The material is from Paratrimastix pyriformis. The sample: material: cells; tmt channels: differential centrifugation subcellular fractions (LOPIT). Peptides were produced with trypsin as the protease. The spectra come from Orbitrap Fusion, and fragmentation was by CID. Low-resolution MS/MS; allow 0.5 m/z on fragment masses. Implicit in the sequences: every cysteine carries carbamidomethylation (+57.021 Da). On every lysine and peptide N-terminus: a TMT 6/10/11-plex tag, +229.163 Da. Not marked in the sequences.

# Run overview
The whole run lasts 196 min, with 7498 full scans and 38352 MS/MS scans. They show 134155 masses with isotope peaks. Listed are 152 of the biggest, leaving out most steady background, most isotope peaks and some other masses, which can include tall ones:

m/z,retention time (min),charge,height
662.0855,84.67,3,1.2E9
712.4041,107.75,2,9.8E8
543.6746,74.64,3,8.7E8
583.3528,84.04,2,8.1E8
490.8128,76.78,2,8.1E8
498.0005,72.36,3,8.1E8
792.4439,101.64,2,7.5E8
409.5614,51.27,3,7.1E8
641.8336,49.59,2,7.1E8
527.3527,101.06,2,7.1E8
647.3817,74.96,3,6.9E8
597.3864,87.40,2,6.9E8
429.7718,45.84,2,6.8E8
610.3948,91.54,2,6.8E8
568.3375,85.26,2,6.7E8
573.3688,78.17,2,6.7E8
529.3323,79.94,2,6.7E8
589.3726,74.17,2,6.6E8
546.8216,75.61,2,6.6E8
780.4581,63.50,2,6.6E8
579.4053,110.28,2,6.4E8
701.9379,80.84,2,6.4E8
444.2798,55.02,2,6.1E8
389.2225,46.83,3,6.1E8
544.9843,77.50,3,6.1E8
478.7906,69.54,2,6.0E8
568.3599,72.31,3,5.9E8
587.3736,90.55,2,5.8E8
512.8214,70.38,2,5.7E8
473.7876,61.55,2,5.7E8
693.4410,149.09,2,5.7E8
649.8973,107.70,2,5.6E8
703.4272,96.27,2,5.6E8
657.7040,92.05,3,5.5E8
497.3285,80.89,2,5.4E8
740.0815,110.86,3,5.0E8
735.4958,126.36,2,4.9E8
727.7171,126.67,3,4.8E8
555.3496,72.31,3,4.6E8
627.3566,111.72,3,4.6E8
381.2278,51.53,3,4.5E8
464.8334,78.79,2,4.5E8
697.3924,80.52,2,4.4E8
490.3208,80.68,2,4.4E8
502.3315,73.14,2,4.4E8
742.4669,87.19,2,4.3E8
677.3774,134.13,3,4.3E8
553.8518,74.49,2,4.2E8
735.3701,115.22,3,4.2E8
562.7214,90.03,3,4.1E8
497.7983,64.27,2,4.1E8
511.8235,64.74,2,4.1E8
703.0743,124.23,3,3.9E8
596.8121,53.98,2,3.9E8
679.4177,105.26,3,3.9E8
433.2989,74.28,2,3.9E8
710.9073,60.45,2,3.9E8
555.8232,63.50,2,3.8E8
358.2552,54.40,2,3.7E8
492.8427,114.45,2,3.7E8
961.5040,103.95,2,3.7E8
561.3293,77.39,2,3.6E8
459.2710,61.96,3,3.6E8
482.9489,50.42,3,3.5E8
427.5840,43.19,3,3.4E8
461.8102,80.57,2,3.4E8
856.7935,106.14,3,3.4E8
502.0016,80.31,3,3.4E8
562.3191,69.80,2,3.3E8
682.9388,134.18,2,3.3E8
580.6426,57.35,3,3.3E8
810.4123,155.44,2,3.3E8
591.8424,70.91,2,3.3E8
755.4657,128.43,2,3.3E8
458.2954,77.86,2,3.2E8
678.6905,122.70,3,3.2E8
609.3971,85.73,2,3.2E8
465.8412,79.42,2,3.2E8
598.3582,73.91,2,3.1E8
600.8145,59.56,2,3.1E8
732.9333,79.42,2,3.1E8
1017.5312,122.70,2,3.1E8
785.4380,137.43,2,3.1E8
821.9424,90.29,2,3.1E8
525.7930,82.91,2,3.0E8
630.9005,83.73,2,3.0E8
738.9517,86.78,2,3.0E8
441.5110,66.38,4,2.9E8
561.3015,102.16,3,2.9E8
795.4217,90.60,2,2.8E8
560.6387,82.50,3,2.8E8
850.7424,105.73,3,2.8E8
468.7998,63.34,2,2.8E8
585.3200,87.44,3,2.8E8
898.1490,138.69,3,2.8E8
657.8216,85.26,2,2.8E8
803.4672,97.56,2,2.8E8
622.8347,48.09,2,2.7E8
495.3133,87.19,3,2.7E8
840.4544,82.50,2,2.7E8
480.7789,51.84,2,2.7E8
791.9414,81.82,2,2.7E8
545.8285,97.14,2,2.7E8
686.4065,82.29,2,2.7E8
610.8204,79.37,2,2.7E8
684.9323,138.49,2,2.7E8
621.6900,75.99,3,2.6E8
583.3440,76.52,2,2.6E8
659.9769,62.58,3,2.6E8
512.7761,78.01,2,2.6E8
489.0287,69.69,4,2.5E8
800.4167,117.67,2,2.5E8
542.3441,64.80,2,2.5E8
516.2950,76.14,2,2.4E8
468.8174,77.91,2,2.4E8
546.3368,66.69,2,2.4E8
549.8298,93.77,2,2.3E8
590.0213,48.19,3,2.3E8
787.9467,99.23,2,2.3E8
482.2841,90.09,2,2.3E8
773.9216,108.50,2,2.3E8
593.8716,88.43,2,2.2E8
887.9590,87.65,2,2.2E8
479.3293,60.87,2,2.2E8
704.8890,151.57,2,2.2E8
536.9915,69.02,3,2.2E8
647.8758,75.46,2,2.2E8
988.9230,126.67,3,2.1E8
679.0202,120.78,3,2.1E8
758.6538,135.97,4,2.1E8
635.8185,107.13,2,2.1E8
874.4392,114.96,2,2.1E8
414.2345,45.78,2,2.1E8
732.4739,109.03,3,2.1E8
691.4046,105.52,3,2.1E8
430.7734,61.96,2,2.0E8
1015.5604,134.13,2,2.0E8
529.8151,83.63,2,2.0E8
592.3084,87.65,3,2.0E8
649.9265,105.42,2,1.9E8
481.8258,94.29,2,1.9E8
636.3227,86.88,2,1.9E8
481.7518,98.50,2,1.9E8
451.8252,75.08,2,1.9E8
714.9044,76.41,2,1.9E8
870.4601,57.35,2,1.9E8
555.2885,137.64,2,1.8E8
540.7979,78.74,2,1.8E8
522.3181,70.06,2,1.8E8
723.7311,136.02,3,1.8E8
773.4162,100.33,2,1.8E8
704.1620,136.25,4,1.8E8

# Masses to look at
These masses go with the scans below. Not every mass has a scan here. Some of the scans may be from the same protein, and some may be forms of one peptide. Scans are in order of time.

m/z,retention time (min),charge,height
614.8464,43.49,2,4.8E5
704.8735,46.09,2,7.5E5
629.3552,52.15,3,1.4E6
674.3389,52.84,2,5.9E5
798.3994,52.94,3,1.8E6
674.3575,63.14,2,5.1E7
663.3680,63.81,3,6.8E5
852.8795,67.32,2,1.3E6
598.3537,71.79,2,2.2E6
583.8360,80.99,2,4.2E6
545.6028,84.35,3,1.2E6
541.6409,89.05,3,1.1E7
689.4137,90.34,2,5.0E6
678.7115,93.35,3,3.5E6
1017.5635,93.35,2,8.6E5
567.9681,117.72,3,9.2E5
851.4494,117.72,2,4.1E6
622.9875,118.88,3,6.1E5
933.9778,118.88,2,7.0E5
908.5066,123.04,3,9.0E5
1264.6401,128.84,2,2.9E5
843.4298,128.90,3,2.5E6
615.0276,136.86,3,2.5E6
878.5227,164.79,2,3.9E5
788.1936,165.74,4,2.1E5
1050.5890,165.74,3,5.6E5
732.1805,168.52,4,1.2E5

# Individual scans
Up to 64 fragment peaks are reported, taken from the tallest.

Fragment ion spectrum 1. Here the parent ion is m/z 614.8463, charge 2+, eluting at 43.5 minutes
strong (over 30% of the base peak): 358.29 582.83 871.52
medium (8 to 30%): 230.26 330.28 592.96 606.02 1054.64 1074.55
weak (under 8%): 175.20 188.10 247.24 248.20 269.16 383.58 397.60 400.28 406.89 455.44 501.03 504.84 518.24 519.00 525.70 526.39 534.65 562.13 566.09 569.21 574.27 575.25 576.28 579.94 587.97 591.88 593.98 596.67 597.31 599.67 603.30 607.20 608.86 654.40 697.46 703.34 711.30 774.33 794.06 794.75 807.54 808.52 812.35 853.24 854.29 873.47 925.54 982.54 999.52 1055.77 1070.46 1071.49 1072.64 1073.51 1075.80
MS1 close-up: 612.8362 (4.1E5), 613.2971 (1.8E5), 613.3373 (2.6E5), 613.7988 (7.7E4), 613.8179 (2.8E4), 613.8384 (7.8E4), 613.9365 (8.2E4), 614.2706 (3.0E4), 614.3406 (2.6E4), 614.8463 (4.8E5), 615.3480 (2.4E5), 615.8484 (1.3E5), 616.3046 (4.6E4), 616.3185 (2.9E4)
Best candidate: QPAQGTLER (99%)
Interpreted peaks: y1 (175.20), y5 (575.25), y6 (703.34), y8 (871.52), b1 (358.29), b3 (526.39), b4 (654.40), b5 (711.30), b6 (812.35), b7 (925.54), b8 (1054.64), a1 (330.28), precursor-H2O²⁺ (606.02), b8 iso1 (1055.77)

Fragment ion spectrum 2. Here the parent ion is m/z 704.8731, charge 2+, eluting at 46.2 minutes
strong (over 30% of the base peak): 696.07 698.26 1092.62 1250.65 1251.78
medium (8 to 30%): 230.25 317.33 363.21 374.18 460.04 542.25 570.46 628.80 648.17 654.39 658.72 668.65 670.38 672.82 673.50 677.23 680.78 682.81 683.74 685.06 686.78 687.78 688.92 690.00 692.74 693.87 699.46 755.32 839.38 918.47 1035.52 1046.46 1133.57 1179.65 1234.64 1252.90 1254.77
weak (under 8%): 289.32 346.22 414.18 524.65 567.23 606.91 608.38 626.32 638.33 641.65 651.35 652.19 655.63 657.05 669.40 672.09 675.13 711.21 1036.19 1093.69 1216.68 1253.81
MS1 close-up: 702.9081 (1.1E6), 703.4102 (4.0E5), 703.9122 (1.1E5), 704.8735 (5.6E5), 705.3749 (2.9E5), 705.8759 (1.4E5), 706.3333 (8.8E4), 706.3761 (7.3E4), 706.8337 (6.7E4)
Best candidate: SGPVQGYQSTR (99%)
Interpreted peaks: y3 (363.21), y5 (654.39), y6 (711.21), y7 (839.38), y9 (1035.52), y10 (1092.62), b1 (317.33), b2 (374.18), b4 (570.46), b5 (698.26), b6 (755.32), b7 (918.47), b8 (1046.46), b9 (1133.57), b10 (1234.64), b10-H2O (1216.68), a1 (289.32), a4 (542.25), precursor-H2O²⁺ (696.07), y10 iso1 (1093.69)

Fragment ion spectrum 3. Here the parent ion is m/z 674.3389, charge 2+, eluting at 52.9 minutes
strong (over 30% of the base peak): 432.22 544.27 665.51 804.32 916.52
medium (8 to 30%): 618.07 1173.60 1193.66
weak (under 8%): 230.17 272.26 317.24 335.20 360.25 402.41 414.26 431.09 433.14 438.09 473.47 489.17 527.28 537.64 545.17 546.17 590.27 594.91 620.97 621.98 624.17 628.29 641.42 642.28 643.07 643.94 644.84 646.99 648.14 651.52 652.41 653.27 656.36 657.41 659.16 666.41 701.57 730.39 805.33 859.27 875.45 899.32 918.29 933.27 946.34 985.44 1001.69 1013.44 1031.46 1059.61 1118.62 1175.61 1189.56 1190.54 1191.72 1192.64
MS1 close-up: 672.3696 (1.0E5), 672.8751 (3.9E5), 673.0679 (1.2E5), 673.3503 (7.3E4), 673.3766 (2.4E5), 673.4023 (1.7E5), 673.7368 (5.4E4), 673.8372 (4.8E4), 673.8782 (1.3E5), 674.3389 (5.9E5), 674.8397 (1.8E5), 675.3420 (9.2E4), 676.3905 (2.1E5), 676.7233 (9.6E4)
Best candidate: SN(deam)GEADAALNR (99%)
Interpreted peaks: y3 (402.41), y5 (544.27), y7 (730.39), y8 (859.27), y9 (916.52), b1 (317.24), b2 (432.22), b3 (489.17), b4 (618.07), b6 (804.32), b7 (875.45), b8 (946.34), b9 (1059.61), b10 (1173.60), y5-NH3 (527.28), y6-NH3 (642.28), y10-H2O (1013.44), b2-H2O (414.26), a4 (590.27), precursor-H2O²⁺ (665.51), b2 iso1 (433.14), y5 iso1 (545.17), b6 iso1 (805.33)

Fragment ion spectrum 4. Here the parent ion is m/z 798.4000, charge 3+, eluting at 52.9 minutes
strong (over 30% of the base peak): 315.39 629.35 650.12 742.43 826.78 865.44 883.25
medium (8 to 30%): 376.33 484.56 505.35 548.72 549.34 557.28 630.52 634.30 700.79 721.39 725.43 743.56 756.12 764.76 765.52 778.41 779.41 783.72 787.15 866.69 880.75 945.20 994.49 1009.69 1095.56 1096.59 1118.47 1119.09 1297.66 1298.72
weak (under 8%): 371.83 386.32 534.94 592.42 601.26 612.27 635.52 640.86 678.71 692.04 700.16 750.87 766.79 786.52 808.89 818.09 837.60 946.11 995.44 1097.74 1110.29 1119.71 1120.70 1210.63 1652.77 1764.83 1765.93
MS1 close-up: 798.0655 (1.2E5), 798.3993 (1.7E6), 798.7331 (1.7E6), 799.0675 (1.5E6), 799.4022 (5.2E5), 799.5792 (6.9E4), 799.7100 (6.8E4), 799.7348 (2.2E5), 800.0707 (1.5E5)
Best candidate: RQDIPQESDTESGSEEK (99%)
Interpreted peaks: y1 (376.33), y2 (505.35), y3 (634.30), y4 (721.39), y5 (778.41), y6 (865.44), y7 (994.49), y8 (1095.56), y9 (1210.63), y10 (1297.66), y13²⁺ (826.78), y14 (1764.83), y14²⁺ (883.25), b1 (386.32), b3 (629.35), b3²⁺ (315.39), b4 (742.43), b4²⁺ (371.83), b6²⁺ (484.56), b8²⁺ (592.42), b9 (1298.72), b9²⁺ (650.12), b10²⁺ (700.79), b11²⁺ (764.76), b14²⁺ (880.75), b15²⁺ (945.20), b16²⁺ (1009.69), b3-NH3 (612.27), b4-NH3 (725.43), b11-H2O²⁺ (756.12), y8²⁺ or b7²⁺ (548.72), b3 iso1 (630.52), b4 iso1 (743.56), y5 iso1 (779.41)

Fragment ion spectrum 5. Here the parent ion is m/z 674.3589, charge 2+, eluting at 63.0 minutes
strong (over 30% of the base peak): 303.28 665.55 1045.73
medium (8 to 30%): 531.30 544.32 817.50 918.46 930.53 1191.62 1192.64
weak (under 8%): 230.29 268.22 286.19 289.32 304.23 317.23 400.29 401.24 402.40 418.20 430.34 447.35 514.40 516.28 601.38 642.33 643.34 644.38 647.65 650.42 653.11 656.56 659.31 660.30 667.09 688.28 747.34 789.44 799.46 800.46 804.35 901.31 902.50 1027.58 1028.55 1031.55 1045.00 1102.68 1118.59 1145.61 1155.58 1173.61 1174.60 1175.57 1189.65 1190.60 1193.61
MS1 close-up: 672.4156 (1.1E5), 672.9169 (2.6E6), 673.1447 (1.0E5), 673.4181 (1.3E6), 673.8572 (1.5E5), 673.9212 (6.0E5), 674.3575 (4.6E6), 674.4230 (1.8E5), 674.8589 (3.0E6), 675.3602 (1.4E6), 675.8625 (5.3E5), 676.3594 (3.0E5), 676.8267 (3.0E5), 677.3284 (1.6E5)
Best candidate: SLNGSELDGAR (99%)
Interpreted peaks: y3 (303.28), y4 (418.20), y5 (531.30), y7 (747.34), y8 (804.35), y9 (918.46), y10 (1031.55), b1 (317.23), b2 (430.34), b3 (544.32), b4 (601.38), b5 (688.28), b6 (817.50), b7 (930.53), b8 (1045.73), b9 (1102.68), b10 (1173.61), y3-NH3 (286.19), y4-NH3 (401.24), y6-H2O (642.33), b6-H2O (799.46), b8-H2O (1027.58), b8-NH3 (1028.55), b10-H2O (1155.58), a6 (789.44), precursor-H2O²⁺ (665.55), b10 iso1 (1174.60)

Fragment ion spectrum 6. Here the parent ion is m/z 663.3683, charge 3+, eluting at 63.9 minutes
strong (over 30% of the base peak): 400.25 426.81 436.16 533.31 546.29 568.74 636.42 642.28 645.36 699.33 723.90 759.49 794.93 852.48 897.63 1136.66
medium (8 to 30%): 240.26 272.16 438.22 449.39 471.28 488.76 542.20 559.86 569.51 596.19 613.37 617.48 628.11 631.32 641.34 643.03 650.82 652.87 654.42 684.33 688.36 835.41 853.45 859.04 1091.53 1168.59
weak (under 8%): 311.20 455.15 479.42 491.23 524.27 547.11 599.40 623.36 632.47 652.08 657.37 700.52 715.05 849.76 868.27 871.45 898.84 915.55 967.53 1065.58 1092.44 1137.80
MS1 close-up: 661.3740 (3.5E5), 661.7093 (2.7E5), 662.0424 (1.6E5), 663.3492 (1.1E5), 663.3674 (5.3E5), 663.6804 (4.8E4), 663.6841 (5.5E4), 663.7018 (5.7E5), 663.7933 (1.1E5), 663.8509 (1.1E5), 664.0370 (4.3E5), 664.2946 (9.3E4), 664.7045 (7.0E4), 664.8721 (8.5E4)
Best candidate: QQAAAPTPAAPAAAAAQPR (99%)
Interpreted peaks: y2 (272.16), y3 (400.25), y4 (471.28), y5 (542.20), y6 (613.37), y7 (684.33), y9 (852.48), y9²⁺ (426.81), y12 (1091.53), y12²⁺ (546.29), y14²⁺ (645.36), b5 (699.33), b7 (897.63), b7²⁺ (449.39), b9 (1065.58), b9²⁺ (533.31), b10 (1136.66), b10²⁺ (568.74), b11²⁺ (617.48), b12²⁺ (652.87), b13²⁺ (688.36), b14²⁺ (723.90), b15²⁺ (759.49), b16²⁺ (794.93), b17²⁺ (859.04), y9-NH3 (835.41), b10-H2O²⁺ (559.86), b14-H2O²⁺ (715.05), precursor-H2O³⁺ (657.37), b5 iso1 (700.52), y9 iso1 (853.45), y12 iso1 (1092.44), b10 iso1 (1137.80)

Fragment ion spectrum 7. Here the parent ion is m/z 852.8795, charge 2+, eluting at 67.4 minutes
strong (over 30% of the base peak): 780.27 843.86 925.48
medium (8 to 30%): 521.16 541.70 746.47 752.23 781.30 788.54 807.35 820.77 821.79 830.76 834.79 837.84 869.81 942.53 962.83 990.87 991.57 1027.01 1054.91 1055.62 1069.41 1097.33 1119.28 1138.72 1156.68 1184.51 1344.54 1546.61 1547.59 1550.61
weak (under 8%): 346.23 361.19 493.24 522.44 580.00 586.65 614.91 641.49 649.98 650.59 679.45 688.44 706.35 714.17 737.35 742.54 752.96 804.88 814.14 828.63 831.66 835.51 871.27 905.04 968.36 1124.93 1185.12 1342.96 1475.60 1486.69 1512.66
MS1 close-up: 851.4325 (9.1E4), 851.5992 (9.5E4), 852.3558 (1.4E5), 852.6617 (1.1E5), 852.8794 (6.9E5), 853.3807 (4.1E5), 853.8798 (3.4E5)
Best candidate: MCSGDSTTSWSTR (99%)
Interpreted peaks: y6 (737.35), y8 (925.48), y10 (1097.33), y11 (1184.51), y12 (1344.54), b1 (361.19), b2 (521.16), b5 (780.27), b7 (968.36), b8 (1069.41), y3-NH3 (346.23), b12-H2O (1512.66), a2 (493.24), a5 (752.23), precursor-H2O²⁺ (843.86), b5 iso1 (781.30)

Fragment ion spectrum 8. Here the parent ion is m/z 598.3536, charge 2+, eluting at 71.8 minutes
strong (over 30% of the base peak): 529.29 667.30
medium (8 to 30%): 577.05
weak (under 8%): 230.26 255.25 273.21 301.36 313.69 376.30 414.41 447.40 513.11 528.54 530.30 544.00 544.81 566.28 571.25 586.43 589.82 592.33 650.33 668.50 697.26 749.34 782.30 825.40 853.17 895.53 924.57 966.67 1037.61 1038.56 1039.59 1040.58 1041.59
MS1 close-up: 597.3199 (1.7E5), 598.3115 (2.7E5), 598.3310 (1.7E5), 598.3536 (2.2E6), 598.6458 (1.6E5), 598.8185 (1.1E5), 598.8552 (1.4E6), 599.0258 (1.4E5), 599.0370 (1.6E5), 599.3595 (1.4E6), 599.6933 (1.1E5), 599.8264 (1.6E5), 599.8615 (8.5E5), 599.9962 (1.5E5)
Best candidate: AIDPAQVPR (99%)
Interpreted peaks: y6 (667.30), b1 (301.36), b2 (414.41), b3 (529.29), b6 (825.40), b7 (924.57), y2-NH3 (255.25), b3 iso1 (530.30), y6 iso1 (668.50)

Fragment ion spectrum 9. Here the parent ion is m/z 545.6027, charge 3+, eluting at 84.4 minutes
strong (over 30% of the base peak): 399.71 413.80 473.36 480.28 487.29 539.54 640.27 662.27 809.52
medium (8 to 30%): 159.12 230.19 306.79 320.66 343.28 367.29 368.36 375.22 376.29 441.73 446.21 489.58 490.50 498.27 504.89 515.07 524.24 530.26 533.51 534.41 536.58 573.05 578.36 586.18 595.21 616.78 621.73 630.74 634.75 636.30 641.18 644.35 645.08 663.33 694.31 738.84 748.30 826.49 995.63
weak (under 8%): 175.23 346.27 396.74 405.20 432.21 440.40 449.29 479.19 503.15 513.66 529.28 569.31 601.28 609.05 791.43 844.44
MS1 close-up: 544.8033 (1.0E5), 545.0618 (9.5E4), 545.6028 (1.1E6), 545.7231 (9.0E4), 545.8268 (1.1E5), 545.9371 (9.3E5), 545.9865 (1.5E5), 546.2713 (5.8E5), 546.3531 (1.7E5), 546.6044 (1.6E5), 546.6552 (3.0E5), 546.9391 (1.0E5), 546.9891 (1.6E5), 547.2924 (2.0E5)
Best candidate: HICWFDTAAER (99%)
Interpreted peaks: y1 (175.23), y3 (375.22), y4 (446.21), y6 (662.27), y7 (809.52), y7²⁺ (405.20), y8 (995.63), y8²⁺ (498.27), y9²⁺ (578.36), y10²⁺ (634.75), b1 (367.29), b2 (480.28), b3 (640.27), b3²⁺ (320.66), b4 (826.49), b4²⁺ (413.80), b5²⁺ (487.29), b7²⁺ (595.21), b8²⁺ (630.74), y5-H2O (529.28), y7-H2O (791.43), y9-H2O²⁺ (569.31), precursor-H2O³⁺ (539.54), immonium W (159.12), b3 iso1 (641.18), y6 iso1 (663.33)

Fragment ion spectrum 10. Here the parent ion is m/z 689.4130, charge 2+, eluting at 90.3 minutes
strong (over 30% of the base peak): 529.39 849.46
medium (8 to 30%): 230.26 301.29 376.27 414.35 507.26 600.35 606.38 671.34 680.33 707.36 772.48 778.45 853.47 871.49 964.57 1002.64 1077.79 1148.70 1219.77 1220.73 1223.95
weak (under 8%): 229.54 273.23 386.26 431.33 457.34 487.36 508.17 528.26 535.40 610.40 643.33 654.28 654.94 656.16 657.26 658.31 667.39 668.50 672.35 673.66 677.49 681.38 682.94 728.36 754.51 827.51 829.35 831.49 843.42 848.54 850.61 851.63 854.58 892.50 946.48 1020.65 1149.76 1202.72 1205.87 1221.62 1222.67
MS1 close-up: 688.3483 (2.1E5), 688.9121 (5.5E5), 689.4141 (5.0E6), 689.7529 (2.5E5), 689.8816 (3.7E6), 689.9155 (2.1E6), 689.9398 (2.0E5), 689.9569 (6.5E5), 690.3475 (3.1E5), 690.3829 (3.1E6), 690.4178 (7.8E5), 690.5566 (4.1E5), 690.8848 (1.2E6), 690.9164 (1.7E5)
Best candidate: AIDAATVMK (99%)
Interpreted peaks: y1 (376.27), y2 (507.26), y3 (606.38), y4 (707.36), y5 (778.45), y6 (849.46), y7 (964.57), y8 (1077.79), b1 (301.29), b2 (414.35), b3 (529.39), b4 (600.35), b5 (671.34), b6 (772.48), b7 (871.49), b8 (1002.64), y6-H2O (831.49), b6-H2O (754.51), b7-H2O (853.47), a1 (273.23), a2 (386.26), precursor-H2O²⁺ (680.33), y2 iso1 (508.17), b5 iso1 (672.35), y6 iso1 (850.61), b7-H2O iso1 (854.58)

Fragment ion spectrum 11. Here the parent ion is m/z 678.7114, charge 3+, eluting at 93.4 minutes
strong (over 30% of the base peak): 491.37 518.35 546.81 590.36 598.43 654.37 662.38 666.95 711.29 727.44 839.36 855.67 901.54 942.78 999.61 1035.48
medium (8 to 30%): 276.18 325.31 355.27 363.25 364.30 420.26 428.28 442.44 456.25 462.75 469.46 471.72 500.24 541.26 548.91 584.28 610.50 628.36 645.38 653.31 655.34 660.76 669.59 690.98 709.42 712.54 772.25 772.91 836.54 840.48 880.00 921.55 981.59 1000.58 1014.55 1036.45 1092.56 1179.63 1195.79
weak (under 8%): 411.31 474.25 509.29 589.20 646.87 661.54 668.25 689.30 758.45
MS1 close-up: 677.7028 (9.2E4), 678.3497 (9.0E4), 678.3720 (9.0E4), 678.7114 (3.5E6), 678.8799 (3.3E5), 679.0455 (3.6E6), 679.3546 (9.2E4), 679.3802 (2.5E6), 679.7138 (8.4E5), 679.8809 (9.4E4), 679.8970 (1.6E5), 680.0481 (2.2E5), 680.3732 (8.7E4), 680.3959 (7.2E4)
Against scan 2, this peptide measures about 625.38 Da heavier. Recurring here: that scan's y3, y6, y7, y9 and y10. Moved by the same mass: that scan's b1 to 942.78 (b7 here), b2 to 999.61 (b8 here), b4 to 1195.79 (b10 here).
Best candidate: VIVSVQSGPVQGYQSTR (99%)
Interpreted peaks: y2 (276.18), y3 (363.25), y4 (491.37), y6 (711.29), y7 (839.36), y7²⁺ (420.26), y9 (1035.48), y9²⁺ (518.35), y10 (1092.56), y10²⁺ (546.81), y11 (1179.63), y11²⁺ (590.36), b2 (442.44), b3 (541.26), b4 (628.36), b5 (727.44), b6 (855.67), b7 (942.78), b8 (999.61), b8²⁺ (500.24), b9²⁺ (548.91), b10 (1195.79), b10²⁺ (598.43), b11²⁺ (662.38), b12²⁺ (690.98), b13²⁺ (772.91), b14²⁺ (836.54), b15²⁺ (880.00), y4-NH3 (474.25), y9-H2O²⁺ (509.29), b5-H2O (709.42), b8-H2O (981.59), b10-H2O²⁺ (589.20), y5 or y12²⁺ (654.37), b16-H2O²⁺ or y8-NH3 (921.55), y7 iso1 (840.48), b8 iso1 (1000.58), y9 iso1 (1036.45)

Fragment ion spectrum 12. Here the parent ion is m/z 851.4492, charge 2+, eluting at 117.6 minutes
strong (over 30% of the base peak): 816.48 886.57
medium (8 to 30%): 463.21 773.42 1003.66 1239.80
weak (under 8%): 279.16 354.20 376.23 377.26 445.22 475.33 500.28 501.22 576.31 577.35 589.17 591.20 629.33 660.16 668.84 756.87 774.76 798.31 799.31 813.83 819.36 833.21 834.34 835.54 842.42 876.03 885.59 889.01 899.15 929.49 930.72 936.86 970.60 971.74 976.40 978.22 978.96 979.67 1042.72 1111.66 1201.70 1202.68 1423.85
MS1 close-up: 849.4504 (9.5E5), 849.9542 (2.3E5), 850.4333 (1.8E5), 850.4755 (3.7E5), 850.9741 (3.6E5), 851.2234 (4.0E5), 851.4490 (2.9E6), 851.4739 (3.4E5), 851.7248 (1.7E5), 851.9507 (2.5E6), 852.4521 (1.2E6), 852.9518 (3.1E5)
Best candidate: ETEALLPQQPSPY (99%)
Interpreted peaks: y2 (279.16), y4 (463.21), y5 (591.20), y7 (816.48), y8 (929.49), b5 (773.42), b6 (886.57), b8 (1111.66), b9 (1239.80), b11 (1423.85), precursor-H2O²⁺ (842.42)

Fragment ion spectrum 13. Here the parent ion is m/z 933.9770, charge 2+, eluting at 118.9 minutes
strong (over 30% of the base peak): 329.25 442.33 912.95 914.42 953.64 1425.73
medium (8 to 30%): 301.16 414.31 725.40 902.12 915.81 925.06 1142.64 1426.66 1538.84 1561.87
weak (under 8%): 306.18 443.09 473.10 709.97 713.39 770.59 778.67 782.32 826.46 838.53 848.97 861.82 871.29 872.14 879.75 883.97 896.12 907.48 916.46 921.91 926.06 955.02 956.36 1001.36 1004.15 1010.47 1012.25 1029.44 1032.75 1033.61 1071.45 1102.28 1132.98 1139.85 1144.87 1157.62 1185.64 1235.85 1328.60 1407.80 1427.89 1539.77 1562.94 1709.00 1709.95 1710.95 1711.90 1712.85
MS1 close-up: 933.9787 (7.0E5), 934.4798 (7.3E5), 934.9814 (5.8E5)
Best candidate: VIPGELDGFSSTEMR (99%)
Interpreted peaks: y2 (306.18), y8 (914.42), y9 (1029.44), y10 (1142.64), y12 (1328.60), y13 (1425.73), y13²⁺ (713.39), y14 (1538.84), b1 (329.25), b2 (442.33), b5 (725.40), b6 (838.53), b7 (953.64), b8 (1010.47), b9 (1157.62), b13 (1561.87), a1 (301.16), a2 (414.31), precursor-H2O²⁺ (925.06), y13 iso1 (1426.66), y14 iso1 (1539.77), b13 iso1 (1562.94)

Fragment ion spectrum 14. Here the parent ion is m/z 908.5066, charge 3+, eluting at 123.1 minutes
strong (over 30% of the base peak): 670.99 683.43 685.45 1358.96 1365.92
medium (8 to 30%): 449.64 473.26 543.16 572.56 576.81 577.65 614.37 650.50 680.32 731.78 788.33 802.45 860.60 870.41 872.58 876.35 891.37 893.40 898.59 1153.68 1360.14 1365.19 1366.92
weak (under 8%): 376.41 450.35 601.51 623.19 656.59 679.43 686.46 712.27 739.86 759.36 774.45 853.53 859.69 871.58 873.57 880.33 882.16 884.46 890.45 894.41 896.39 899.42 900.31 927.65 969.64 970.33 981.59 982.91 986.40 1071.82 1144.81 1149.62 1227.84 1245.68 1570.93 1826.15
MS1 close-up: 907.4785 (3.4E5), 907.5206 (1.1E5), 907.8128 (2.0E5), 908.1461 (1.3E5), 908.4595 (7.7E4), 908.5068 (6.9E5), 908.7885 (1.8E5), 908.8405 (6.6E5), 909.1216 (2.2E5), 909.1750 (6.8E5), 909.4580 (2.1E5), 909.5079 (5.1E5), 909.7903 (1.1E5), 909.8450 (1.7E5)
Best candidate: TGAILPAQYTLPDPSAPAEQPK (99%)
Interpreted peaks: y1 (376.41), y2 (473.26), y3 (601.51), y6 (898.59), y7 (969.64), y9 (1153.68), y9²⁺ (577.65), y11 (1365.92), y11²⁺ (683.43), y12²⁺ (739.86), b4 (572.56), b5 (685.45), b7 (853.53), b8 (981.59), b9 (1144.81), b10 (1245.68), b11 (1358.96), b11²⁺ (680.32), b13 (1570.93), b16 (1826.15), b10-H2O (1227.84), b11-H2O²⁺ (670.99), b5 iso1 (686.46), y6 iso1 (899.42), b11 iso1 (1360.14), y11 iso1 (1366.92)

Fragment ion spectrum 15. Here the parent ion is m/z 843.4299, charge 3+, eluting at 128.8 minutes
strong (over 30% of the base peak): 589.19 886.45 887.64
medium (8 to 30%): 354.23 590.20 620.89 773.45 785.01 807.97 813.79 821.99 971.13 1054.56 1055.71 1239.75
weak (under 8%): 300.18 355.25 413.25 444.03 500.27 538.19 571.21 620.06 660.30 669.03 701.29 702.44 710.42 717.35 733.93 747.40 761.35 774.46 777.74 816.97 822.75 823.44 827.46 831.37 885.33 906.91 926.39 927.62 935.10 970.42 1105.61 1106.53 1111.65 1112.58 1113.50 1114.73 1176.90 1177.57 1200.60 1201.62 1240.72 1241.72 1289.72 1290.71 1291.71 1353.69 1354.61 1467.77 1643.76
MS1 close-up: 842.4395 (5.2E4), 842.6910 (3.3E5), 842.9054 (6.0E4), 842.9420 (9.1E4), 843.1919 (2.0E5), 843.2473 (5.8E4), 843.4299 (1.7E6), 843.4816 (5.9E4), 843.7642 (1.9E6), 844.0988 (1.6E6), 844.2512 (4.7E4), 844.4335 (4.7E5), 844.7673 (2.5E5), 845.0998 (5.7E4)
Relative to scan 12, the neutral mass is about 826.38 Da heavier. Recurring here: that scan's b5, b6, b8 and b9. Moved by the same mass: scan 12's y2 to 1105.61 (y11 here), y4 to 1289.72 (y13 here).
Best candidate: ETEALLPQQPSPYQGAPSDLSA (90%)
Interpreted peaks: y6 (589.19), y8 (717.35), y11 (1105.61), y13 (1289.72), b5 (773.45), b6 (886.45), b8 (1111.65), b9 (1239.75), b20²⁺ (1176.90), y9-H2O (827.46), y6 iso1 (590.20), b5 iso1 (774.46), b6 iso1 (887.64), y11 iso1 (1106.53), b8 iso1 (1112.58), b9 iso1 (1240.72)

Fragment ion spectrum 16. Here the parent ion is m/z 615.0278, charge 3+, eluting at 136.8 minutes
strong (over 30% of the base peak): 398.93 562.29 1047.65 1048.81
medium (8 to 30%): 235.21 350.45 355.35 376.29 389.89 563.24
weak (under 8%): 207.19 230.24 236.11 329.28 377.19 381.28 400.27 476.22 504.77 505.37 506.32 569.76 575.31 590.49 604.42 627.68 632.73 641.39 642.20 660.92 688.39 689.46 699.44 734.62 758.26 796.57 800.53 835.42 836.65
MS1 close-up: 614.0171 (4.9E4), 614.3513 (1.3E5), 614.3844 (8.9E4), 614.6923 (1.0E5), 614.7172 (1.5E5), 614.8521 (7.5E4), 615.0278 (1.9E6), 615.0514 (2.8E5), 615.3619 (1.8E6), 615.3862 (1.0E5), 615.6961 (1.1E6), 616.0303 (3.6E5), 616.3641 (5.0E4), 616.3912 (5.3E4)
Best candidate: VFVLFPDPHWK (99%)
Interpreted peaks: y1 (376.29), y2 (562.29), y3 (699.44), y3²⁺ (350.45), y4²⁺ (398.93), y6²⁺ (504.77), b2 (476.22), b3 (575.31), b4 (688.39), b5 (835.42), b7 (1047.65), b9²⁺ (641.39), b10²⁺ (734.62), y4-H2O²⁺ (389.89), y1 iso1 (377.19), y2 iso1 (563.24), b4 iso1 (689.46)

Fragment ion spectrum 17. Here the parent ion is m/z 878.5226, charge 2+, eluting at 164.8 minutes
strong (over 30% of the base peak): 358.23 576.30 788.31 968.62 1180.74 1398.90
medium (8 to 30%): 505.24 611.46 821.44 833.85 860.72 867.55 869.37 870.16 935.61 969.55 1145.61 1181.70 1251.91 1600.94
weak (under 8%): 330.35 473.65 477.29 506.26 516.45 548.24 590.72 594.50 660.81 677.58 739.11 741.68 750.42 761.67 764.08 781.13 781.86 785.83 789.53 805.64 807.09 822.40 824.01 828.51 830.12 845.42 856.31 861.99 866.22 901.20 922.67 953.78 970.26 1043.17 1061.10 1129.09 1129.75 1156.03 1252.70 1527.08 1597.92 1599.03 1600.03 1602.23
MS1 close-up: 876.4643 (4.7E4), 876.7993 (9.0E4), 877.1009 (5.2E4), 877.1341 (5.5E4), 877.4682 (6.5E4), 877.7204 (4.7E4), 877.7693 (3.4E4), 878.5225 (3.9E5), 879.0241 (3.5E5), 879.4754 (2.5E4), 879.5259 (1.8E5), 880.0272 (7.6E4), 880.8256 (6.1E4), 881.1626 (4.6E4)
Best candidate: QFAPDFPLPLLLR (99%)
Interpreted peaks: y5 (611.46), y7 (821.44), y8 (968.62), y10 (1180.74), y11 (1251.91), y12 (1398.90), b1 (358.23), b2 (505.24), b3 (576.30), b5 (788.31), b6 (935.61), b8 (1145.61), a1 (330.35), a2 (477.29), a3 (548.24), precursor-H2O²⁺ (869.37), b2 iso1 (506.26), y7 iso1 (822.40), y8 iso1 (969.55), y10 iso1 (1181.70)

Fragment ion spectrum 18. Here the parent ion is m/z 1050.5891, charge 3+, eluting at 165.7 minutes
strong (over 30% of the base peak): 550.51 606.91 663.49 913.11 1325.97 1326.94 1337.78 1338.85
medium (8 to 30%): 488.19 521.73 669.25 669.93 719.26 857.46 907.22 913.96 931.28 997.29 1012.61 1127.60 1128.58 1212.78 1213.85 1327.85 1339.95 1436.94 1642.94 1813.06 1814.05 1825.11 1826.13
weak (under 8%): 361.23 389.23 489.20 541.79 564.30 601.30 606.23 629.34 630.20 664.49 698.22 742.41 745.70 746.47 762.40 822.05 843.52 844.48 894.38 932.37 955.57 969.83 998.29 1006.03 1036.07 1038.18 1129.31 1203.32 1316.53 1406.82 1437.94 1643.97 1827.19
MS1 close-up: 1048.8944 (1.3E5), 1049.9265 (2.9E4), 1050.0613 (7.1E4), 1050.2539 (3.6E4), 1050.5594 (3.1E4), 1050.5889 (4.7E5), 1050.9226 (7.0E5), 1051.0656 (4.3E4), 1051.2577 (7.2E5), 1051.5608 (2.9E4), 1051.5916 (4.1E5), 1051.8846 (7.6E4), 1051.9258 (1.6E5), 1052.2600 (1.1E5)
Best candidate: ITANLTQAGLIPSGFVPLPVNANLTQDR (90%)
Interpreted peaks: y6 (746.47), y10 (1127.60), y10²⁺ (564.30), y12 (1337.78), y13 (1436.94), y13²⁺ (719.26), y17 (1825.11), y17²⁺ (913.11), y18²⁺ (969.83), b4 (629.34), b5 (742.41), b6 (843.52), b9²⁺ (550.51), b10 (1212.78), b10²⁺ (606.91), b11 (1325.97), b11²⁺ (663.49), b15²⁺ (857.46), b16 (1813.06), b16²⁺ (907.22), b17²⁺ (955.57), b24²⁺ (1316.53), b6 iso1 (844.48), y10 iso1 (1128.58), b10 iso1 (1213.85), b11 iso1 (1326.94), y12 iso1 (1338.85), y13 iso1 (1437.94), b16 iso1 (1814.05), y17 iso1 (1826.13)

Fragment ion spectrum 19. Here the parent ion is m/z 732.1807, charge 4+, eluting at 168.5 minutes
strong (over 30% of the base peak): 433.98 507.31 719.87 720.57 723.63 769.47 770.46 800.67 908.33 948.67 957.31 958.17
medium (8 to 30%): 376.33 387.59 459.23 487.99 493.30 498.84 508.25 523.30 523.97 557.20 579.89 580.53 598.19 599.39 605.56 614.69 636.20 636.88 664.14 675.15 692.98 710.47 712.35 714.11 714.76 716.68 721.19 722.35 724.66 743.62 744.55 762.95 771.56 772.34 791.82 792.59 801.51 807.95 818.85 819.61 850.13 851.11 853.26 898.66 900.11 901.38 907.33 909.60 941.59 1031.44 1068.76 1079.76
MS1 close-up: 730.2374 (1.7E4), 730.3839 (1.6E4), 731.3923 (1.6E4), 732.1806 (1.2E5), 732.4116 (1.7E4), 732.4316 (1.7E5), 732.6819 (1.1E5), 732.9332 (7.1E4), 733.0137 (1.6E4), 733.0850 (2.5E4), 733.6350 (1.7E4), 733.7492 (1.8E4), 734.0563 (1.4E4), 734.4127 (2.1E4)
Best candidate: LALAGNPFVDVNTILLANSHFIK (99%)
Interpreted peaks: y1 (376.33), y6²⁺ (487.99), y11²⁺ (743.62), y12²⁺ (800.67), y13²⁺ (850.13), y15²⁺ (957.31), y17³⁺ (719.87), b6 (769.47), b7²⁺ (433.98), b11²⁺ (664.14), b12²⁺ (721.19)

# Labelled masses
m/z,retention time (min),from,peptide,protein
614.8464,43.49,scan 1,QPAQGTLER,Uncharacterized protein (A0ABQ8UP52)
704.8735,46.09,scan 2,SGPVQGYQSTR,Carboxylesterase family protein (A0ABQ8U7Z7)
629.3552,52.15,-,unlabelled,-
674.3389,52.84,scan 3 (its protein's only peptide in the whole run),SN(deam)GEADAALNR,40S ribosomal protein S21 (A0ABQ8UJA5) (rests on one peptide)
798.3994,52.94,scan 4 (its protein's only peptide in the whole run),RQDIPQESDTESGSEEK,Mg2+ transporter-e family (A0ABQ8UVF5) (rests on one peptide)
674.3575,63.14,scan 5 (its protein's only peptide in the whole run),SLNGSELDGAR,Serine/arginine-rich splicing factor RS2Z32 (A0ABQ8U912) (rests on one peptide)
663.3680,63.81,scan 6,QQAAAPTPAAPAAAAAQPR,Uncharacterized protein (A0ABQ8UP52)
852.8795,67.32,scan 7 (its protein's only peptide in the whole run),MCSGDSTTSWSTR,Uncharacterized protein (A0ABQ8UBH6) (rests on one peptide)
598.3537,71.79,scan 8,AIDPAQVPR,Uncharacterized protein (A0ABQ8V1M0)
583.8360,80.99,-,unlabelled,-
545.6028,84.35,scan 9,HICWFDTAAER,Uncharacterized protein (A0ABQ8V1M0)
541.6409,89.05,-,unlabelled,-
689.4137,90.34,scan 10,AIDAATVMK,Carboxylesterase family protein (A0ABQ8U7Z7)
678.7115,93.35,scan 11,VIVSVQSGPVQGYQSTR,Carboxylesterase family protein (A0ABQ8U7Z7)
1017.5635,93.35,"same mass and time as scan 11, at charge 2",VIVSVQSGPVQGYQSTR,Carboxylesterase family protein (A0ABQ8U7Z7)
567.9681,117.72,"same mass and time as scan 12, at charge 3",ETEALLPQQPSPY,Integral membrane protein (A0ABQ8ULN5)
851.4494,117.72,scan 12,ETEALLPQQPSPY,Integral membrane protein (A0ABQ8ULN5)
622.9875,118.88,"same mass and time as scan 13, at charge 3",VIPGELDGFSSTEMR,Uncharacterized protein (A0ABQ8V1M0)
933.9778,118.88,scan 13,VIPGELDGFSSTEMR,Uncharacterized protein (A0ABQ8V1M0)
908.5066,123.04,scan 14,TGAILPAQYTLPDPSAPAEQPK,tRNA (guanine-N(7)-)-methyltransferase (A0ABQ8UP76)
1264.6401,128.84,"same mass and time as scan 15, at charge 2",ETEALLPQQPSPYQGAPSDLSA,Integral membrane protein (A0ABQ8ULN5)
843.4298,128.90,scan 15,ETEALLPQQPSPYQGAPSDLSA,Integral membrane protein (A0ABQ8ULN5)
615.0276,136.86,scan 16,VFVLFPDPHWK,tRNA (guanine-N(7)-)-methyltransferase (A0ABQ8UP76)
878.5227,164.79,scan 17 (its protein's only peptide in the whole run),QFAPDFPLPLLLR,Tetratricopeptide repeat protein (A0ABQ8UPM0) (rests on one peptide)
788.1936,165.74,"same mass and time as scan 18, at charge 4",ITANLTQAGLIPSGFVPLPVNANLTQDR,Uncharacterized protein (A0ABQ8V1M0)
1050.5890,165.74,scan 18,ITANLTQAGLIPSGFVPLPVNANLTQDR,Uncharacterized protein (A0ABQ8V1M0)
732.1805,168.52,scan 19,LALAGNPFVDVNTILLANSHFIK,Uncharacterized protein (A0ABQ8V1M0)

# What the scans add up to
- Scans 1 and 6: 2 peptides of Uncharacterized protein (PAPYR_2808, A0ABQ8UP52). These scans cover residues 111-129 and 326-334 of its 392 residues.
- Scans 2, 10 and 11: 3 peptides of Carboxylesterase family protein (PAPYR_9605, A0ABQ8U7Z7). These scans cover residues 68-84 and 336-344 of its 709 residues.
- Scans 8, 9, 13, 18 and 19: 5 peptides of Uncharacterized protein (PAPYR_205, A0ABQ8V1M0). These scans cover residues 8-18, 140-167, 256-278, 359-367 and 382-396 of its 5177 residues.
- Scans 12 and 15: 2 peptides of Integral membrane protein (PAPYR_4667, A0ABQ8ULN5). These scans cover residues 370-391 of its 391 residues.
- Scans 14 and 16: 2 peptides of tRNA (guanine-N(7)-)-methyltransferase (PAPYR_2812, A0ABQ8UP76). These scans cover residues 95-116 and 201-211 of its 335 residues.